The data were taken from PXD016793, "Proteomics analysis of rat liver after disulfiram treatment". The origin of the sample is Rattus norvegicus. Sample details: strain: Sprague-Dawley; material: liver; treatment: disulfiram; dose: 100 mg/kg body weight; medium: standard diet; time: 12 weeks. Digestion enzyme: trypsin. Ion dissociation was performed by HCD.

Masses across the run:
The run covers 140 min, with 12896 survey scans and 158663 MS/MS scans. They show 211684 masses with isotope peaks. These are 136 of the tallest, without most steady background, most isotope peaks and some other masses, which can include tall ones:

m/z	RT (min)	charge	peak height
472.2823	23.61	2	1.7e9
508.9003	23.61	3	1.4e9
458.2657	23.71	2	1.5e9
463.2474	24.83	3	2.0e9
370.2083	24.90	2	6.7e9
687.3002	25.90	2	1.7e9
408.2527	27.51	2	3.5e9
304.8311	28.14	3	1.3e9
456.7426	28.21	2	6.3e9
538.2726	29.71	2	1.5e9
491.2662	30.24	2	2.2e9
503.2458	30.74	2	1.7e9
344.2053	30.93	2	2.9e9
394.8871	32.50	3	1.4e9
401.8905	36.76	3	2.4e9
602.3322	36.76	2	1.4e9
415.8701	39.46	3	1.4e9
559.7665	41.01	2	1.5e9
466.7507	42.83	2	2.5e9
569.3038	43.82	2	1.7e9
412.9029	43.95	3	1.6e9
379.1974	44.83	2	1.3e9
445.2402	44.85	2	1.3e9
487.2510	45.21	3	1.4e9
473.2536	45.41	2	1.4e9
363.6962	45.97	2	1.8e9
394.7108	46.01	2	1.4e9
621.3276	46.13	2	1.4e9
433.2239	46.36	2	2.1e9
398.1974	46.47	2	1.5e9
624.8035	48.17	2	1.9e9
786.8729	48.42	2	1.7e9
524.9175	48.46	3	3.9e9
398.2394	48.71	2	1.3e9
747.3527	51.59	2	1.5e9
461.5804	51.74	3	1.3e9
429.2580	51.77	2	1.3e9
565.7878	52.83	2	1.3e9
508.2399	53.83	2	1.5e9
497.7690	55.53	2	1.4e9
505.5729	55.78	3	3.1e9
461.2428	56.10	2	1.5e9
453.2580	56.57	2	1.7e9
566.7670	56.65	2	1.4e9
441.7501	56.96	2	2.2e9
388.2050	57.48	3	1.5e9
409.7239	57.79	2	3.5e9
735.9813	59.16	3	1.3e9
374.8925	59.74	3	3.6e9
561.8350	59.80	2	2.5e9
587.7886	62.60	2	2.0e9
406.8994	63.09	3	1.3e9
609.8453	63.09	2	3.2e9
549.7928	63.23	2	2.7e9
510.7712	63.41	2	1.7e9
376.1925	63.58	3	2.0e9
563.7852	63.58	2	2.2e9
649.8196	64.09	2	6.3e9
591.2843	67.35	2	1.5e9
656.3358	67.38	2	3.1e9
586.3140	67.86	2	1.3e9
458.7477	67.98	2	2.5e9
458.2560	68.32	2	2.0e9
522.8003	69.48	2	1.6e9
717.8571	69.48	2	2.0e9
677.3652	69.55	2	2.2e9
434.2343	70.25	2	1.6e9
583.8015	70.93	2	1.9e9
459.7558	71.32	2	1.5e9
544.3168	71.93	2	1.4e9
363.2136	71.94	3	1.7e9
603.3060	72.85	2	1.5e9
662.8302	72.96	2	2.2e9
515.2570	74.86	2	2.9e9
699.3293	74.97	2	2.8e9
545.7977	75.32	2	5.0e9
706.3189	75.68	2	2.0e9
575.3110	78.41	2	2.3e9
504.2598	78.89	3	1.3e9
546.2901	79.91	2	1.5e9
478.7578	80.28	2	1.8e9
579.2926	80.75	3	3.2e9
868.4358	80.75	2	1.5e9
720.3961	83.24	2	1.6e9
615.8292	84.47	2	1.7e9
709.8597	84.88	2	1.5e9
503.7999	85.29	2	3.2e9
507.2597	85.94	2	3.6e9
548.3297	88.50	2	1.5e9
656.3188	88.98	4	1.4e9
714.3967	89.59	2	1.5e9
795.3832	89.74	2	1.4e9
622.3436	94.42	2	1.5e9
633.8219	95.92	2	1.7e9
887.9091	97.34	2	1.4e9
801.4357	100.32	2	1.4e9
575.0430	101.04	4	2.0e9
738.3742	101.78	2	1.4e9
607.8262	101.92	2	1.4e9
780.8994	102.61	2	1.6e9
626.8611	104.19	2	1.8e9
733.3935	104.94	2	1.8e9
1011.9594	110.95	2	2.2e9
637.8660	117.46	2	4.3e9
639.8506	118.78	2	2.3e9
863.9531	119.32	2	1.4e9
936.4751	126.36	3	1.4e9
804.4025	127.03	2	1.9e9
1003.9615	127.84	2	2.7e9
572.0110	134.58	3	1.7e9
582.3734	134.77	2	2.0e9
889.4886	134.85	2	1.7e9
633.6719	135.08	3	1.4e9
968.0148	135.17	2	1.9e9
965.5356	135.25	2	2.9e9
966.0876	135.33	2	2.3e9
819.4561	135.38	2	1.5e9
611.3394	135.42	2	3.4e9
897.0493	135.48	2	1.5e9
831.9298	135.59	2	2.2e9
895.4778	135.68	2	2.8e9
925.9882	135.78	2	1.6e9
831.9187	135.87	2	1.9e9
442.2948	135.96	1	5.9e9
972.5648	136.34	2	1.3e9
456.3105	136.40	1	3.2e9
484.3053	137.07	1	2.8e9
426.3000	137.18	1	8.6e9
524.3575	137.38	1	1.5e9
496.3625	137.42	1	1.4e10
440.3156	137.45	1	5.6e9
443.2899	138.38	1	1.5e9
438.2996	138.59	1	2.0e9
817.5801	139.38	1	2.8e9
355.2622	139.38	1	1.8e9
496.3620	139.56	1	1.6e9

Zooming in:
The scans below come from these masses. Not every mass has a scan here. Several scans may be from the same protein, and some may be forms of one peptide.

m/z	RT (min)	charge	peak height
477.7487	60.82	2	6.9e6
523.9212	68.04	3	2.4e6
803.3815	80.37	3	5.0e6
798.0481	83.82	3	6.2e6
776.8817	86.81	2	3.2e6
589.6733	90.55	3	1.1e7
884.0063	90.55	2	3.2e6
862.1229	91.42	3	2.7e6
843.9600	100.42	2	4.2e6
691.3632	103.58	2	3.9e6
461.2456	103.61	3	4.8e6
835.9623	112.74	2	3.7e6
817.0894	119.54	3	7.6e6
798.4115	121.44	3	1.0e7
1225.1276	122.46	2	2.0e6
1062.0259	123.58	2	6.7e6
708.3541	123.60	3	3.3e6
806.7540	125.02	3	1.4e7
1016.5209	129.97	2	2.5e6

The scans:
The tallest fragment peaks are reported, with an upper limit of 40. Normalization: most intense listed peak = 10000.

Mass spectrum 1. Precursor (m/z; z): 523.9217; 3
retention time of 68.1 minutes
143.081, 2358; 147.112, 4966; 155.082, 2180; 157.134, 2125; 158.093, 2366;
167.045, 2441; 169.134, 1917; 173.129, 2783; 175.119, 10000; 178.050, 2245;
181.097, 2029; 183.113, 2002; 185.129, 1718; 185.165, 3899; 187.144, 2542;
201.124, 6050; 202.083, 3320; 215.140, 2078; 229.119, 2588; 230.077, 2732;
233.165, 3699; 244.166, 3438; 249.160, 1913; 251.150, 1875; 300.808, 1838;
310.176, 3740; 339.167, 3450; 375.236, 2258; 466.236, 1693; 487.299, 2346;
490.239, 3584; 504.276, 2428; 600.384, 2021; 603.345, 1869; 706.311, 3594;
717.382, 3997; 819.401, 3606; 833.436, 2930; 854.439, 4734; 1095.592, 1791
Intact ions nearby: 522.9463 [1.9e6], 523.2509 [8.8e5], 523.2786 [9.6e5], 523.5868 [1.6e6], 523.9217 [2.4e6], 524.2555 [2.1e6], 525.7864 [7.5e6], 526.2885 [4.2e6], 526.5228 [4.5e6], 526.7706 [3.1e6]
Best candidate: NDPM[Oxidation]GAIHNVESLR as its M+1 isotope
Confidence: fairly confident
Other possibilities: NDP[Oxidation]MGAIHNVESLR as its M+1 isotope [doubtful]
The peaks do not settle the modification site.
From: Mitochondrial chaperone BCS1 (Bcs1l, A6JVV4)
Peak identities (first sequence): y1-NH3 at 158.09; y1 at 175.12; a2 at 202.08; b2 at 230.08; y3 at 375.24; y4 at 504.28; y5 at 603.35; y6 at 717.38; y7 at 854.44; y10 at 1095.59

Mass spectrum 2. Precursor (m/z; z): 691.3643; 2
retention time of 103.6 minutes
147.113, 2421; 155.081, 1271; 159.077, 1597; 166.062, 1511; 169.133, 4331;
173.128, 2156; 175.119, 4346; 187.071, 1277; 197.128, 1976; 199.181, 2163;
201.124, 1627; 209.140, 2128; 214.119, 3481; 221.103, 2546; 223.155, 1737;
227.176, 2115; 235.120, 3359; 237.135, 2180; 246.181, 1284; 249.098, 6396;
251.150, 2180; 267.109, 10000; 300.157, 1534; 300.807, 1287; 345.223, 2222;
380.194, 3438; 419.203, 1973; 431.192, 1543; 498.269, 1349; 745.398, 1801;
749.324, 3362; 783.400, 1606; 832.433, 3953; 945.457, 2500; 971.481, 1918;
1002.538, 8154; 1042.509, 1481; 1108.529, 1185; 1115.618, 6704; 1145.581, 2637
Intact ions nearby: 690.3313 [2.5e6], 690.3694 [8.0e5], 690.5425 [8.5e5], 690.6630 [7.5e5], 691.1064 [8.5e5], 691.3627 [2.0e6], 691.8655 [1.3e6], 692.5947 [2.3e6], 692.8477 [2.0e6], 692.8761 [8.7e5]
Best candidate: EHLGLSWAELAR
Confidence: fairly confident
From: Ankyrin 1 (Ank1, A0A8I5ZJ94)
Peak identities: internal LS-CO at 173.13; y1 at 175.12; internal LS at 201.12; internal HL-CO at 223.16; b2-H2O at 249.10; internal HL at 251.15; b2 at 267.11; b3 at 380.19; b4-H2O at 419.20; y6 at 745.40; y7 at 832.43; y9 at 1002.54; y10 at 1115.62

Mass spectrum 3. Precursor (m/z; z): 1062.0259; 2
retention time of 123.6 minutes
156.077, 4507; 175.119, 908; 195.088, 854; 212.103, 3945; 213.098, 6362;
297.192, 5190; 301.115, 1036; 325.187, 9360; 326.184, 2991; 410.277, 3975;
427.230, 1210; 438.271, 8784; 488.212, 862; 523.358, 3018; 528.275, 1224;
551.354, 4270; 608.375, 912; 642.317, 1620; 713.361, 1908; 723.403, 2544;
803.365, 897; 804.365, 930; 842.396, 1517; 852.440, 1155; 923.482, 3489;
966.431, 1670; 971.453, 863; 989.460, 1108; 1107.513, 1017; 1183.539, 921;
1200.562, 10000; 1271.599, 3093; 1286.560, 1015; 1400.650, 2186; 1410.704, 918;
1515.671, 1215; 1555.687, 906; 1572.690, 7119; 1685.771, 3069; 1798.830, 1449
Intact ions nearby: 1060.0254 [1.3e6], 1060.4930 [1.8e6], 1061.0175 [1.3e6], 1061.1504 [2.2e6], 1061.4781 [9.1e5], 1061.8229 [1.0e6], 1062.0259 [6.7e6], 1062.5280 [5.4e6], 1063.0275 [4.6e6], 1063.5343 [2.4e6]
Best candidate: PGGLLLGDEAPNFEANTTIGH
Confidence: confident
From: Peroxiredoxin-6 (Prdx6, O35244)
Peak identities: y1 at 156.08; y2-H2O at 195.09; b3 at 212.10; y2 at 213.10; a4 at 297.19; b4 at 325.19; y3 at 326.18; a5 at 410.28; y4 at 427.23; b5 at 438.27; internal PNFE at 488.21; a6 at 523.36; y5 at 528.28; b6 at 551.35; b7 at 608.38; y6 at 642.32; y7 at 713.36; b8 at 723.40; y8 at 842.40; b9 at 852.44; b10 at 923.48; y9-H2O at 971.45; y9 at 989.46; y11-NH3 at 1183.54; y11 at 1200.56; y12 at 1271.60; y13 at 1400.65; b14 at 1410.70; y14 at 1515.67; y15 at 1572.69; y16 at 1685.77

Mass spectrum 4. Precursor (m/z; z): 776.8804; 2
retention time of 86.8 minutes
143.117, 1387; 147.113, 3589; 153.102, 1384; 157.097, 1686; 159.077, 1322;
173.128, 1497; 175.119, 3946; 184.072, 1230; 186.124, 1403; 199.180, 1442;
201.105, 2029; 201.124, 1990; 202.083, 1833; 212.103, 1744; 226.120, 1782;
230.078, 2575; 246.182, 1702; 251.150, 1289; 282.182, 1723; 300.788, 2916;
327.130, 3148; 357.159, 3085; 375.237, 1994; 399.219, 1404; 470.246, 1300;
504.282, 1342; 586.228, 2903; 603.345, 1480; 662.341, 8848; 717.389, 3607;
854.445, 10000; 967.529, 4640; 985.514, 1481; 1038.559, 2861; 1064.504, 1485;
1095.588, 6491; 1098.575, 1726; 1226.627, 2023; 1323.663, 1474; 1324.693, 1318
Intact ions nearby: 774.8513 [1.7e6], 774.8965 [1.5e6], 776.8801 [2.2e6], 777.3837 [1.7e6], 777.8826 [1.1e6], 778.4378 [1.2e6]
Best candidate: NDPMGAIHNVESLR
Confidence: confident
From: Mitochondrial chaperone BCS1 (Bcs1l, A6JVV4)
Peak identities: internal SL-CO at 173.13; y1 at 175.12; internal SL at 201.12; a2 at 202.08; b2 at 230.08; internal IH at 251.15; b3 at 327.13; internal PMGA at 357.16; y3 at 375.24; y4 at 504.28; b6 at 586.23; y5 at 603.35; y12++ at 662.34; y6 at 717.39; y7 at 854.45; y8 at 967.53; y9 at 1038.56; y10 at 1095.59; y11 at 1226.63; y12 at 1323.66

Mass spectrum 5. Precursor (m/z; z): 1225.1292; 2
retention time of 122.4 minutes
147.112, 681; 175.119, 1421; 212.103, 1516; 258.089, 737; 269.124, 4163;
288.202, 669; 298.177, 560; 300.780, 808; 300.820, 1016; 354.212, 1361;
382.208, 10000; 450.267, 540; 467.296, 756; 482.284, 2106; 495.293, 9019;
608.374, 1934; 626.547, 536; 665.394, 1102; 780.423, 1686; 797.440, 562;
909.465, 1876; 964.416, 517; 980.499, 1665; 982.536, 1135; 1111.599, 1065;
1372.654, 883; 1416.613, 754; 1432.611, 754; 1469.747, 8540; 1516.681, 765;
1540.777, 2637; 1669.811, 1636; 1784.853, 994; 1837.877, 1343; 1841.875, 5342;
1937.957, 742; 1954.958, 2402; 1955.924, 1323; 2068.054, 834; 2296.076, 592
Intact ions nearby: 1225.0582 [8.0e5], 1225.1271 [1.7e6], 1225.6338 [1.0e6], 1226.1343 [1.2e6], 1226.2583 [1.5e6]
Best candidate: [Carbamidomethyl]-PGGLLLGDEAPNFEANTTIGHIR
Confidence: leaning
From: Peroxiredoxin-6 (Prdx6, O35244), if the peptide is right
Peak identities: y1 at 175.12; b2 at 212.10; b3 at 269.12; y2 at 288.20; a4 at 354.21; b4 at 382.21; a5 at 467.30; y4 at 482.28; b5 at 495.29; b6 at 608.37; b7 at 665.39; b8 at 780.42; b9 at 909.47; b10 at 980.50; y9 at 982.54; y10 at 1111.60; y13 at 1469.75; y14 at 1540.78; y15 at 1669.81; y16 at 1784.85; b18-NH3 at 1837.88; y17 at 1841.88; y18-NH3 at 1937.96; y18 at 1954.96; y19 at 2068.05

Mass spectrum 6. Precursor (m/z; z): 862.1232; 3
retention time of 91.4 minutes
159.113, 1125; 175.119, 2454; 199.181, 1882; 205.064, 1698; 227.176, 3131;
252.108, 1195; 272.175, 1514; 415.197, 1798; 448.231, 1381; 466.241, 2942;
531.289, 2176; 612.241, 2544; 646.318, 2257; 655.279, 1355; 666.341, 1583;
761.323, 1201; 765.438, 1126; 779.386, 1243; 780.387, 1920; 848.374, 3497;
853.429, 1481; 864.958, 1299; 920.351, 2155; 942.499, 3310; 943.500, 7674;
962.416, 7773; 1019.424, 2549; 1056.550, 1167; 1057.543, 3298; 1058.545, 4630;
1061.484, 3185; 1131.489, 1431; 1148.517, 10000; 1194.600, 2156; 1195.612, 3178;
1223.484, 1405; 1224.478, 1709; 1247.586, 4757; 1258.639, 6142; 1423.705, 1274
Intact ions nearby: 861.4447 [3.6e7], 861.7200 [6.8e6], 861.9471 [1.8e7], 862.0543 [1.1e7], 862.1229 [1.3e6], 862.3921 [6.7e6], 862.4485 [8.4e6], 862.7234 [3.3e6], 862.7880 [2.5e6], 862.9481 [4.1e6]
Best candidate: LLLENDASPNLATTAGHTPLHTAAR
Confidence: tentative
From: Ankyrin 1 (Ank1, A0A8I5ZJ94), if the peptide is right
Peak identities: y1 at 175.12; a2 at 199.18; b2 at 227.18; y7 at 765.44; y17++ at 864.96
Looks chimeric with: YM[Oxidation]NGHSDVVM[Oxidation]GLVSVNSDDLNER (3+), giving y4 at 531.29; y5 at 646.32; y7 at 848.37; y8 at 962.42; b9 at 1019.42; y9 at 1061.48; y10 at 1148.52; b11 at 1223.48; y11 at 1247.59

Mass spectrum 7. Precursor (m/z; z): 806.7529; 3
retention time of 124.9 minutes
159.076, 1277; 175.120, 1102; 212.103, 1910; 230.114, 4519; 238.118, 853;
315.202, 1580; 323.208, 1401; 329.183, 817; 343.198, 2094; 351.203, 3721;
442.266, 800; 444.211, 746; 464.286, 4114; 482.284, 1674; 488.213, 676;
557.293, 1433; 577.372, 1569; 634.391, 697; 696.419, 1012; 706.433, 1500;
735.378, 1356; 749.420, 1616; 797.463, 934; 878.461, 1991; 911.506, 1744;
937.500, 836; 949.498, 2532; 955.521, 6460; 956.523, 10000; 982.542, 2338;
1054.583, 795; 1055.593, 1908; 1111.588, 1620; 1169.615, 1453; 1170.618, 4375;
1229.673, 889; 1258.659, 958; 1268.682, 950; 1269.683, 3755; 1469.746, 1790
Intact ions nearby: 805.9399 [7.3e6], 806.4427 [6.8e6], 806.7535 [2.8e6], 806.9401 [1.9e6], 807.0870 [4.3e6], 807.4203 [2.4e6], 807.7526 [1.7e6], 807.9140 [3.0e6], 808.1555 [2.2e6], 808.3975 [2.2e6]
Best candidate: [Delta:H(2)C(2)]-PGGLLLGDEAPNFEANTTIGHIR
Confidence: fairly confident
From: Peroxiredoxin-6 (Prdx6, O35244)
Peak identities: y1 at 175.12; b3 at 238.12; a4 at 323.21; b4 at 351.20; b5 at 464.29; y4 at 482.28; internal PNFE at 488.21; b6 at 577.37; b7 at 634.39; y6 at 696.42; y13++ at 735.38; b8 at 749.42; y7 at 797.46; b9 at 878.46; y8 at 911.51; b10 at 949.50; y9 at 982.54; y10 at 1111.59; y11 at 1258.66; y13 at 1469.75

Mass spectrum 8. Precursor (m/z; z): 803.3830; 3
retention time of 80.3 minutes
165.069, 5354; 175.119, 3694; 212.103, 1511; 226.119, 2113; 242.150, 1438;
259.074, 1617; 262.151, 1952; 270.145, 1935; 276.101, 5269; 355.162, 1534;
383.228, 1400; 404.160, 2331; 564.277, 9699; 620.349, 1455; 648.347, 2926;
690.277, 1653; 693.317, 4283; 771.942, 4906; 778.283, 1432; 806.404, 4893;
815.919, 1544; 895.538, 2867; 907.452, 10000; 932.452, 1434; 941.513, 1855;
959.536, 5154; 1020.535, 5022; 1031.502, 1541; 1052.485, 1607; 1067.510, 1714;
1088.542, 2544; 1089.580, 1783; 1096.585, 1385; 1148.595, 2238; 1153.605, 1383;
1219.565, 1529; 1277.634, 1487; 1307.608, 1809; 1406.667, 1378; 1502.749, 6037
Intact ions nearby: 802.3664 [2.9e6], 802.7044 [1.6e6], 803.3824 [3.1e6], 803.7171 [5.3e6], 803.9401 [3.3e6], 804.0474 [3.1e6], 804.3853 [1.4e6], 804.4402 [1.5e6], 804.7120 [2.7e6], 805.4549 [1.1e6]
Best candidate: M[Oxidation]QQENMKPQEQLTLEPYER
Confidence: confident
From: rRNA 2'-O-methyltransferase fibrillarin (Fbl, P22509)
Peak identities: y1 at 175.12; b2-CH4SO at 212.10; internal PQ at 226.12; internal QL at 242.15; b2-NH3 at 259.07; b2 at 276.10; internal PQE at 355.16; b3 at 404.16; y4 at 564.28; y5 at 693.32; b6 at 778.28; y6 at 806.40; y13++ at 815.92; y7 at 907.45; y8 at 1020.54; y9 at 1148.60; y10 at 1277.63; y12 at 1502.75

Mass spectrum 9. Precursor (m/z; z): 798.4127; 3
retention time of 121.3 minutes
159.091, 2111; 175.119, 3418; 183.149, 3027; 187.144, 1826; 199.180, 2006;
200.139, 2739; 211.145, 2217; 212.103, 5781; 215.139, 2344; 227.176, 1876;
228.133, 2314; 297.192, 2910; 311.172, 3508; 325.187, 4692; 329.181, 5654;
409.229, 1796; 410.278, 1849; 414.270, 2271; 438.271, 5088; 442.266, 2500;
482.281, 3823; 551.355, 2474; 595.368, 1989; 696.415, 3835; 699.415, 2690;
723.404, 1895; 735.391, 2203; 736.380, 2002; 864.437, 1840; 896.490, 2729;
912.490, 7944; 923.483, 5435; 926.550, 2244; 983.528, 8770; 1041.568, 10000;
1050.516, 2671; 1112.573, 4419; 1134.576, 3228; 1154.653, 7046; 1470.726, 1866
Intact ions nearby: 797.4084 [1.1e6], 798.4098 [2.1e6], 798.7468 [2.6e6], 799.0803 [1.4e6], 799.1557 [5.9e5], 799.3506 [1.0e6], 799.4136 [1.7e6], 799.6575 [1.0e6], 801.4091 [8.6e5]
Against scan 7, this peptide measures about 25.02 Da lighter. Recurring here: scan 7's y1, y4 and y6.
Best candidate: PGGLLLGDEAPNFEAN[Deamidated]TTIGHIR
Confidence: fairly confident
From: Peroxiredoxin-6 (Prdx6, O35244)
Peak identities: y1 at 175.12; internal TI-CO at 187.14; internal LL-CO at 199.18; b3 at 212.10; internal TI at 215.14; internal LL at 227.18; internal GGL at 228.13; a4 at 297.19; b4 at 325.19; a5 at 410.28; b5 at 438.27; y4 at 482.28; b6 at 551.36; y5 at 595.37; y6 at 696.42; b8 at 723.40; y8 at 912.49; b10 at 923.48; y9 at 983.53; y10 at 1112.57; b12 at 1134.58; y13 at 1470.73

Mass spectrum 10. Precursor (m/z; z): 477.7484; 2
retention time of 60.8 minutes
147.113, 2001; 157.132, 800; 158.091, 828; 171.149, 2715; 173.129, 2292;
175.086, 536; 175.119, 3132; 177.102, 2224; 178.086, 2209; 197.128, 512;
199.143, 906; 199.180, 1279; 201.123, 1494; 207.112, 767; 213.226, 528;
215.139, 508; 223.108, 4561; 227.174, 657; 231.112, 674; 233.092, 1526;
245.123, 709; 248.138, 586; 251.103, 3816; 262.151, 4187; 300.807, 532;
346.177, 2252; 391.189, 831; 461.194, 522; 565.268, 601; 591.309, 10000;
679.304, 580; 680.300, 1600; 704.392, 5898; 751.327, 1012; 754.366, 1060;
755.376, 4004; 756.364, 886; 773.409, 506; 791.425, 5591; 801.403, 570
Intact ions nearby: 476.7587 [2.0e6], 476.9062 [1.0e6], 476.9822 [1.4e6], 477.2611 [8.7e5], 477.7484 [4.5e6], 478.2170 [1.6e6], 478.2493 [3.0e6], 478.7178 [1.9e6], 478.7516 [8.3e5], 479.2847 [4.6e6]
Best candidate: YSILSESR
Confidence: confident
From: Ankyrin 1 (Ank1, A0A8I5ZJ94)
Peak identities: y1-NH3 at 158.09; internal SI-CO at 173.13; y1 at 175.12; internal IL-CO at 199.18; internal SI at 201.12; a2 at 223.11; internal IL at 227.17; b2-H2O at 233.09; y2-NH3 at 245.12; b2 at 251.10; y2 at 262.15; b3-H2O at 346.18; y3 at 391.19; y4-NH3 at 461.19; y5 at 591.31; y6 at 704.39; y7-H2O at 773.41; y7 at 791.43

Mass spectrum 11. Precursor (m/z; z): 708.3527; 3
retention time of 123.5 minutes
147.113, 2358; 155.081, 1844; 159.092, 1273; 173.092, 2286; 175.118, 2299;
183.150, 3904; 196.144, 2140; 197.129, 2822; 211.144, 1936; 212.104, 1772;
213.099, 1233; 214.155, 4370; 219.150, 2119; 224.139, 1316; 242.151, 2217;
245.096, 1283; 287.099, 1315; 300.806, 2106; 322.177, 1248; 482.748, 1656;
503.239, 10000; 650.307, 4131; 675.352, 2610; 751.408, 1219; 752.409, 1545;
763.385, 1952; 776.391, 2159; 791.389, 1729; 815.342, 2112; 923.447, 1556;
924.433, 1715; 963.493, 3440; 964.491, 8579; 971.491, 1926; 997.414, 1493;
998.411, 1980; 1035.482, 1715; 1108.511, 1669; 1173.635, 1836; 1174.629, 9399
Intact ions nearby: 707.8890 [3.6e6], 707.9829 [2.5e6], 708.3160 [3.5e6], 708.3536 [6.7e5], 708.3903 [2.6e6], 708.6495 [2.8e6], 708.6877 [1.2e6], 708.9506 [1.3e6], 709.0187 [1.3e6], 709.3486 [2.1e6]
Best candidate: unidentified

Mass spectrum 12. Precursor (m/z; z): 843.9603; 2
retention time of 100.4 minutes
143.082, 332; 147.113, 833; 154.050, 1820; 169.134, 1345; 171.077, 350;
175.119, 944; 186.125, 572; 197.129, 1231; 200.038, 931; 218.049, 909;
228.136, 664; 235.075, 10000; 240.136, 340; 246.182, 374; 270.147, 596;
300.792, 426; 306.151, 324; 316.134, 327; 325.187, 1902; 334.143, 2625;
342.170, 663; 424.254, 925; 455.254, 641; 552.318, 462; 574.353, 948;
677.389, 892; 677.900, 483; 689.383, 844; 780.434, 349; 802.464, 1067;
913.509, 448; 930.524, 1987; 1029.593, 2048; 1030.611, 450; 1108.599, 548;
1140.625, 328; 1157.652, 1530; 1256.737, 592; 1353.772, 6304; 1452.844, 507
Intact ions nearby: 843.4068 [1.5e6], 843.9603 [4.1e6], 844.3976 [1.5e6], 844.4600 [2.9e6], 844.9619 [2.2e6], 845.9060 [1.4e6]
Best candidate: SM[Oxidation]VPVQVQLDTQVVK
Confidence: confident
From: Regulator of chromosome condensation 1 (Rcc1, A0A8I6AEW5)
Peak identities: y1 at 147.11; internal VP-CO at 169.13; b2-CH4SO at 171.08; internal VP at 197.13; internal VQ at 228.14; b2 at 235.08; y2 at 246.18; b3-CH4SO at 270.15; a3 at 306.15; b3-H2O at 316.13; internal PVQ at 325.19; b3 at 334.14; internal VPVQ at 424.25; y5 at 574.35; y12++ at 677.39; y6 at 689.38; y7 at 802.46; y8 at 930.52; y9 at 1029.59; y10-NH3 at 1140.63; y10 at 1157.65; y12 at 1353.77; y13 at 1452.84

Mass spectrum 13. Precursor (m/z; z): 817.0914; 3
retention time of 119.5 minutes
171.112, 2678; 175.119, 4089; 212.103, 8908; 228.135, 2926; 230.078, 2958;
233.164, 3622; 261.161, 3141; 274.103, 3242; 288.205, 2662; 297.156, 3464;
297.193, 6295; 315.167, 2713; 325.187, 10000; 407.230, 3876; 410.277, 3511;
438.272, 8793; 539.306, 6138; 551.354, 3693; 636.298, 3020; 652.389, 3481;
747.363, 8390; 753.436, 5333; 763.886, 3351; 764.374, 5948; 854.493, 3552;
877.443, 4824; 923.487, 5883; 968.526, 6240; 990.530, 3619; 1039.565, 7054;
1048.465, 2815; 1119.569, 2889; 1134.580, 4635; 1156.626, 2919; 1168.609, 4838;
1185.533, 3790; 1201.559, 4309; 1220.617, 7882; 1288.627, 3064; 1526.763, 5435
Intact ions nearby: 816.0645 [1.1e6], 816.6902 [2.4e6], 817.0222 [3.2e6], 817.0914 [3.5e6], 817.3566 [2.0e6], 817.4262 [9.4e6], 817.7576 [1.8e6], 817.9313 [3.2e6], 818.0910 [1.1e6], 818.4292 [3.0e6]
Compared with scan 9, this peptide measures about 56.04 Da heavier. The peaks in common include that scan's b3, b4, b5, b6, b10, b12 and y1. Shifted by that mass: scan 9's y8 to 968.53, y9 to 1039.57, y10 to 1168.61, y13 to 1526.76.
Best candidate: PGGLLLGDEAPNFEANTTIGH[Carbamidomethyl]IR
Confidence: leaning
From: Peroxiredoxin-6 (Prdx6, O35244), if the peptide is right
Peak identities: internal GL at 171.11; y1 at 175.12; b3 at 212.10; internal GGL at 228.14; y2 at 288.21; a4 at 297.19; b4 at 325.19; a5 at 410.28; b5 at 438.27; y4 at 539.31; b6 at 551.35; y5 at 652.39; y6 at 753.44; y13++ at 763.89; y7 at 854.49; b10 at 923.49; y8 at 968.53; y9 at 1039.57; y20++ at 1119.57; b12 at 1134.58; y10 at 1168.61; y13 at 1526.76

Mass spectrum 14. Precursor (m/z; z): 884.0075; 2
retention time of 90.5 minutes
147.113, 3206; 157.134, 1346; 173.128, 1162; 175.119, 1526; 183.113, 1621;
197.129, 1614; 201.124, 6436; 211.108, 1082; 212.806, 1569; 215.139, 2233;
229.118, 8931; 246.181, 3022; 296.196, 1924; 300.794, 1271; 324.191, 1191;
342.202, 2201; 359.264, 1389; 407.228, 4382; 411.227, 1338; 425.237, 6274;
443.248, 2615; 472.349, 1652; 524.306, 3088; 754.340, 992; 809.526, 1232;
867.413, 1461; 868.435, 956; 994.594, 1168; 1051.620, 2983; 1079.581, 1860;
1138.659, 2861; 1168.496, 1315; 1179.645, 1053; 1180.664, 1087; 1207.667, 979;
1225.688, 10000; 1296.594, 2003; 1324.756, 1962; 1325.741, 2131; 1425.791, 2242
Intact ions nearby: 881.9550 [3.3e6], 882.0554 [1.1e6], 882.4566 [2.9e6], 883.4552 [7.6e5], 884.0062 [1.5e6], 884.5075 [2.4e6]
Best candidate: EVLTVSSGGQHTVLLVK
Confidence: confident
From: Regulator of chromosome condensation 1 (Rcc1, A0A8I6AEW5)
Peak identities: y1 at 147.11; internal LT-H2O at 197.13; a2 at 201.12; b2-H2O at 211.11; internal LT at 215.14; b2 at 229.12; y2 at 246.18; b3-H2O at 324.19; b3 at 342.20; y3 at 359.26; b4-H2O at 425.24; b4 at 443.25; y4 at 472.35; b5-H2O at 524.31; y7 at 809.53; y9 at 994.59; y10 at 1051.62; y11 at 1138.66; y12-H2O at 1207.67; y12 at 1225.69; y13 at 1324.76; y14 at 1425.79

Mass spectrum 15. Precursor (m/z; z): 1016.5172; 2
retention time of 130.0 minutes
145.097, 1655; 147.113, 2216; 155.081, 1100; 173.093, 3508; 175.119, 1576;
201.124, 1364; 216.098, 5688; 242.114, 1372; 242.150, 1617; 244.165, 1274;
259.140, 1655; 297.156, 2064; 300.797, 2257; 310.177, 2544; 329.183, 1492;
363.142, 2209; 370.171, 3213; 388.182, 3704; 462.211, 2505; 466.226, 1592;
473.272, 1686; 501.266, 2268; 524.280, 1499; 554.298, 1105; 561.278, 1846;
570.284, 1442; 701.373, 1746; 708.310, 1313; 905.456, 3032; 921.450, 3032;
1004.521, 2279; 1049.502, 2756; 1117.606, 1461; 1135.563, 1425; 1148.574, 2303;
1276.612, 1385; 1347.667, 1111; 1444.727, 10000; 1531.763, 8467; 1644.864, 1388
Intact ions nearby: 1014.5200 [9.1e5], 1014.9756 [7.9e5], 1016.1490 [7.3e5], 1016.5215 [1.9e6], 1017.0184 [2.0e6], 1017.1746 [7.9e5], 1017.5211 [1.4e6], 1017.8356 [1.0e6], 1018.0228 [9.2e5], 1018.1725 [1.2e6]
Best candidate: ATSQISPAQVQGYFMLYK
Confidence: confident
From: Mitochondrial chaperone BCS1 (Bcs1l, A6JVV4)
Peak identities: a2 at 145.10; y1 at 147.11; b2-H2O at 155.08; b2 at 173.09; internal IS at 201.12; internal SQ at 216.10; b3-H2O at 242.11; internal QI at 242.15; internal PAQ at 297.16; y2 at 310.18; internal SQI at 329.18; b4-H2O at 370.17; b4 at 388.18; a5 at 473.27; b5 at 501.27; internal PAQVQ at 524.28; y4 at 554.30; b6-H2O at 570.28; y5 at 701.37; y7 at 921.45; y8 at 1049.50; y9 at 1148.57; y11 at 1347.67; y12 at 1444.73; y13 at 1531.76; y14 at 1644.86

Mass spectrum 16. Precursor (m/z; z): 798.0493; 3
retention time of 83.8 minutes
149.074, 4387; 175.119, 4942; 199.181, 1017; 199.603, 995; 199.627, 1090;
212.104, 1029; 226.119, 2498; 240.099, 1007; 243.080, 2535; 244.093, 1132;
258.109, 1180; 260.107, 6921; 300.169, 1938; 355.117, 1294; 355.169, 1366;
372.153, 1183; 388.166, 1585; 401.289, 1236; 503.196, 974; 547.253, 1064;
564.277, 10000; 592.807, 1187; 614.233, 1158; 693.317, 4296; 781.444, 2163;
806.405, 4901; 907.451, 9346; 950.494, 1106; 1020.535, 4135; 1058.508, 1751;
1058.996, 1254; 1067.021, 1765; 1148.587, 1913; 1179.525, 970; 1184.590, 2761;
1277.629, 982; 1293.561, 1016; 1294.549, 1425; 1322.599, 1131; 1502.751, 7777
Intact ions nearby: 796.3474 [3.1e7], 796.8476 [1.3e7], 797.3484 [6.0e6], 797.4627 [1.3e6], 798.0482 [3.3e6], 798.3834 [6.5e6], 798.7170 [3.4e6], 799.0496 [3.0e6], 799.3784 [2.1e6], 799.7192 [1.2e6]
Relative to scan 8, the neutral mass is about 16.00 Da lighter. Recurring here: that scan's y4, y5, y6, y7, y8, y9, y10 and y12. Moved by the same mass: that scan's b2 to 260.11, b3 to 388.17.
Best candidate: MQQENMKPQEQLTLEPYER
Confidence: confident
From: rRNA 2'-O-methyltransferase fibrillarin (Fbl, P22509)
Peak identities: y1 at 175.12; internal PQ at 226.12; internal QE-H2O at 240.10; b2-NH3 at 243.08; internal EN at 244.09; internal QE at 258.11; b2 at 260.11; internal QEN at 372.15; b3 at 388.17; internal QENM at 503.20; y4-NH3 at 547.25; y4 at 564.28; y5 at 693.32; y6 at 806.41; y7 at 907.45; y8 at 1020.54; y17-NH3++ at 1058.51; y17++ at 1067.02; y9 at 1148.59; y10 at 1277.63; y12 at 1502.75

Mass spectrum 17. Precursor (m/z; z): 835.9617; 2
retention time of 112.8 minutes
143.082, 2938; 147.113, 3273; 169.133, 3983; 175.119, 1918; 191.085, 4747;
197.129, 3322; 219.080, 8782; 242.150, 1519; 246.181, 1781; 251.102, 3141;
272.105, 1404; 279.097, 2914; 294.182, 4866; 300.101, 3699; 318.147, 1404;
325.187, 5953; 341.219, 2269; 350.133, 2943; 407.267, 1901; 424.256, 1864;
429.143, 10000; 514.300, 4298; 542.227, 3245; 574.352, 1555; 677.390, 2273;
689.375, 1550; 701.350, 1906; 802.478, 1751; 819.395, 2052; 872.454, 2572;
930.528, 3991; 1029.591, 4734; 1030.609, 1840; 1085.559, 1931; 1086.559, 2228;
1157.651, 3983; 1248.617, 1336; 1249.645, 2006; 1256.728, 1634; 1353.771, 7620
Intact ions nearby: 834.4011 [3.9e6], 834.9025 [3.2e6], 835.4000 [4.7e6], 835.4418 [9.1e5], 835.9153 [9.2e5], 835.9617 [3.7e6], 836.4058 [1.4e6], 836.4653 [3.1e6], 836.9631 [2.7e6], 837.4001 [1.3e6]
Against scan 12, this peptide measures about 16.00 Da lighter. Recurring here: that scan's y1, y2, y5, y8, y9, y10, y12 and y12++. Moved by the same mass: that scan's b2 to 219.08, b3 to 318.15.
Best candidate: SMVPVQVQLDTQVVK
Confidence: confident
From: Regulator of chromosome condensation 1 (Rcc1, A0A8I6AEW5)
Peak identities: y1 at 147.11; a2 at 191.09; b2 at 219.08; y2 at 246.18; b3 at 318.15; internal PVQ at 325.19; internal VQL at 341.22; internal VPVQ at 424.26; y5 at 574.35; y12++ at 677.39; y8 at 930.53; y9 at 1029.59; y10 at 1157.65; y11 at 1256.73; y12 at 1353.77

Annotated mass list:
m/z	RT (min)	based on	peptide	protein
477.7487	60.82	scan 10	YSILSESR	Ank1
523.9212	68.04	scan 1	NDPM[Oxidation]GAIHNVESLR as its M+1 isotope (site uncertain)	Bcs1l
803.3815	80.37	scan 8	M[Oxidation]QQENMKPQEQLTLEPYER	Fbl
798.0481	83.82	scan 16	MQQENMKPQEQLTLEPYER	Fbl
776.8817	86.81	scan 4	NDPMGAIHNVESLR	Bcs1l
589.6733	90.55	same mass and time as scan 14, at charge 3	EVLTVSSGGQHTVLLVK	Rcc1
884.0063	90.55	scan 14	EVLTVSSGGQHTVLLVK	Rcc1
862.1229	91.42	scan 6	LLLENDASPNLATTAGHTPLHTAAR (uncertain)	Ank1, if the peptide is right
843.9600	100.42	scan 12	SM[Oxidation]VPVQVQLDTQVVK	Rcc1
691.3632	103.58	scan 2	EHLGLSWAELAR	Ank1
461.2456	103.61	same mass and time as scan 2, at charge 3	EHLGLSWAELAR	Ank1
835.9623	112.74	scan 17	SMVPVQVQLDTQVVK	Rcc1
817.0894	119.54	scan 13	PGGLLLGDEAPNFEANTTIGH[Carbamidomethyl]IR (uncertain)	Prdx6, if the peptide is right
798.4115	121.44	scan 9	PGGLLLGDEAPNFEAN[Deamidated]TTIGHIR	Prdx6
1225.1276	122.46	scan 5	[Carbamidomethyl]-PGGLLLGDEAPNFEANTTIGHIR (uncertain)	Prdx6, if the peptide is right
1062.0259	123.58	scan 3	PGGLLLGDEAPNFEANTTIGH	Prdx6
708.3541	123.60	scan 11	no label	-
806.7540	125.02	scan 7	[Delta:H(2)C(2)]-PGGLLLGDEAPNFEANTTIGHIR	Prdx6
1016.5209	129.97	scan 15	ATSQISPAQVQGYFMLYK	Bcs1l

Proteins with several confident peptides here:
- Scans 1, 4 and 15: 2 peptides of Mitochondrial chaperone BCS1 (Bcs1l, A6JVV4). These scans cover residues 387-418 of its 418 residues.
- Scans 2 and 10: 2 peptides of Ankyrin 1 (Ank1, A0A8I5ZJ94). These scans cover residues 1427-1434 and 1453-1464 of its 1908 residues. Scan 6 may belong here too.
- Scans 3, 7 and 9: 2 peptides of Peroxiredoxin-6 (Prdx6, O35244). These scans cover residues 2-24 of its 224 residues. Scans 5 and 13 may belong here too.
- Scans 12, 14 and 17: 2 peptides of Regulator of chromosome condensation 1 (Rcc1, A0A8I6AEW5). These scans cover residues 243-257 and 481-497 of its 502 residues.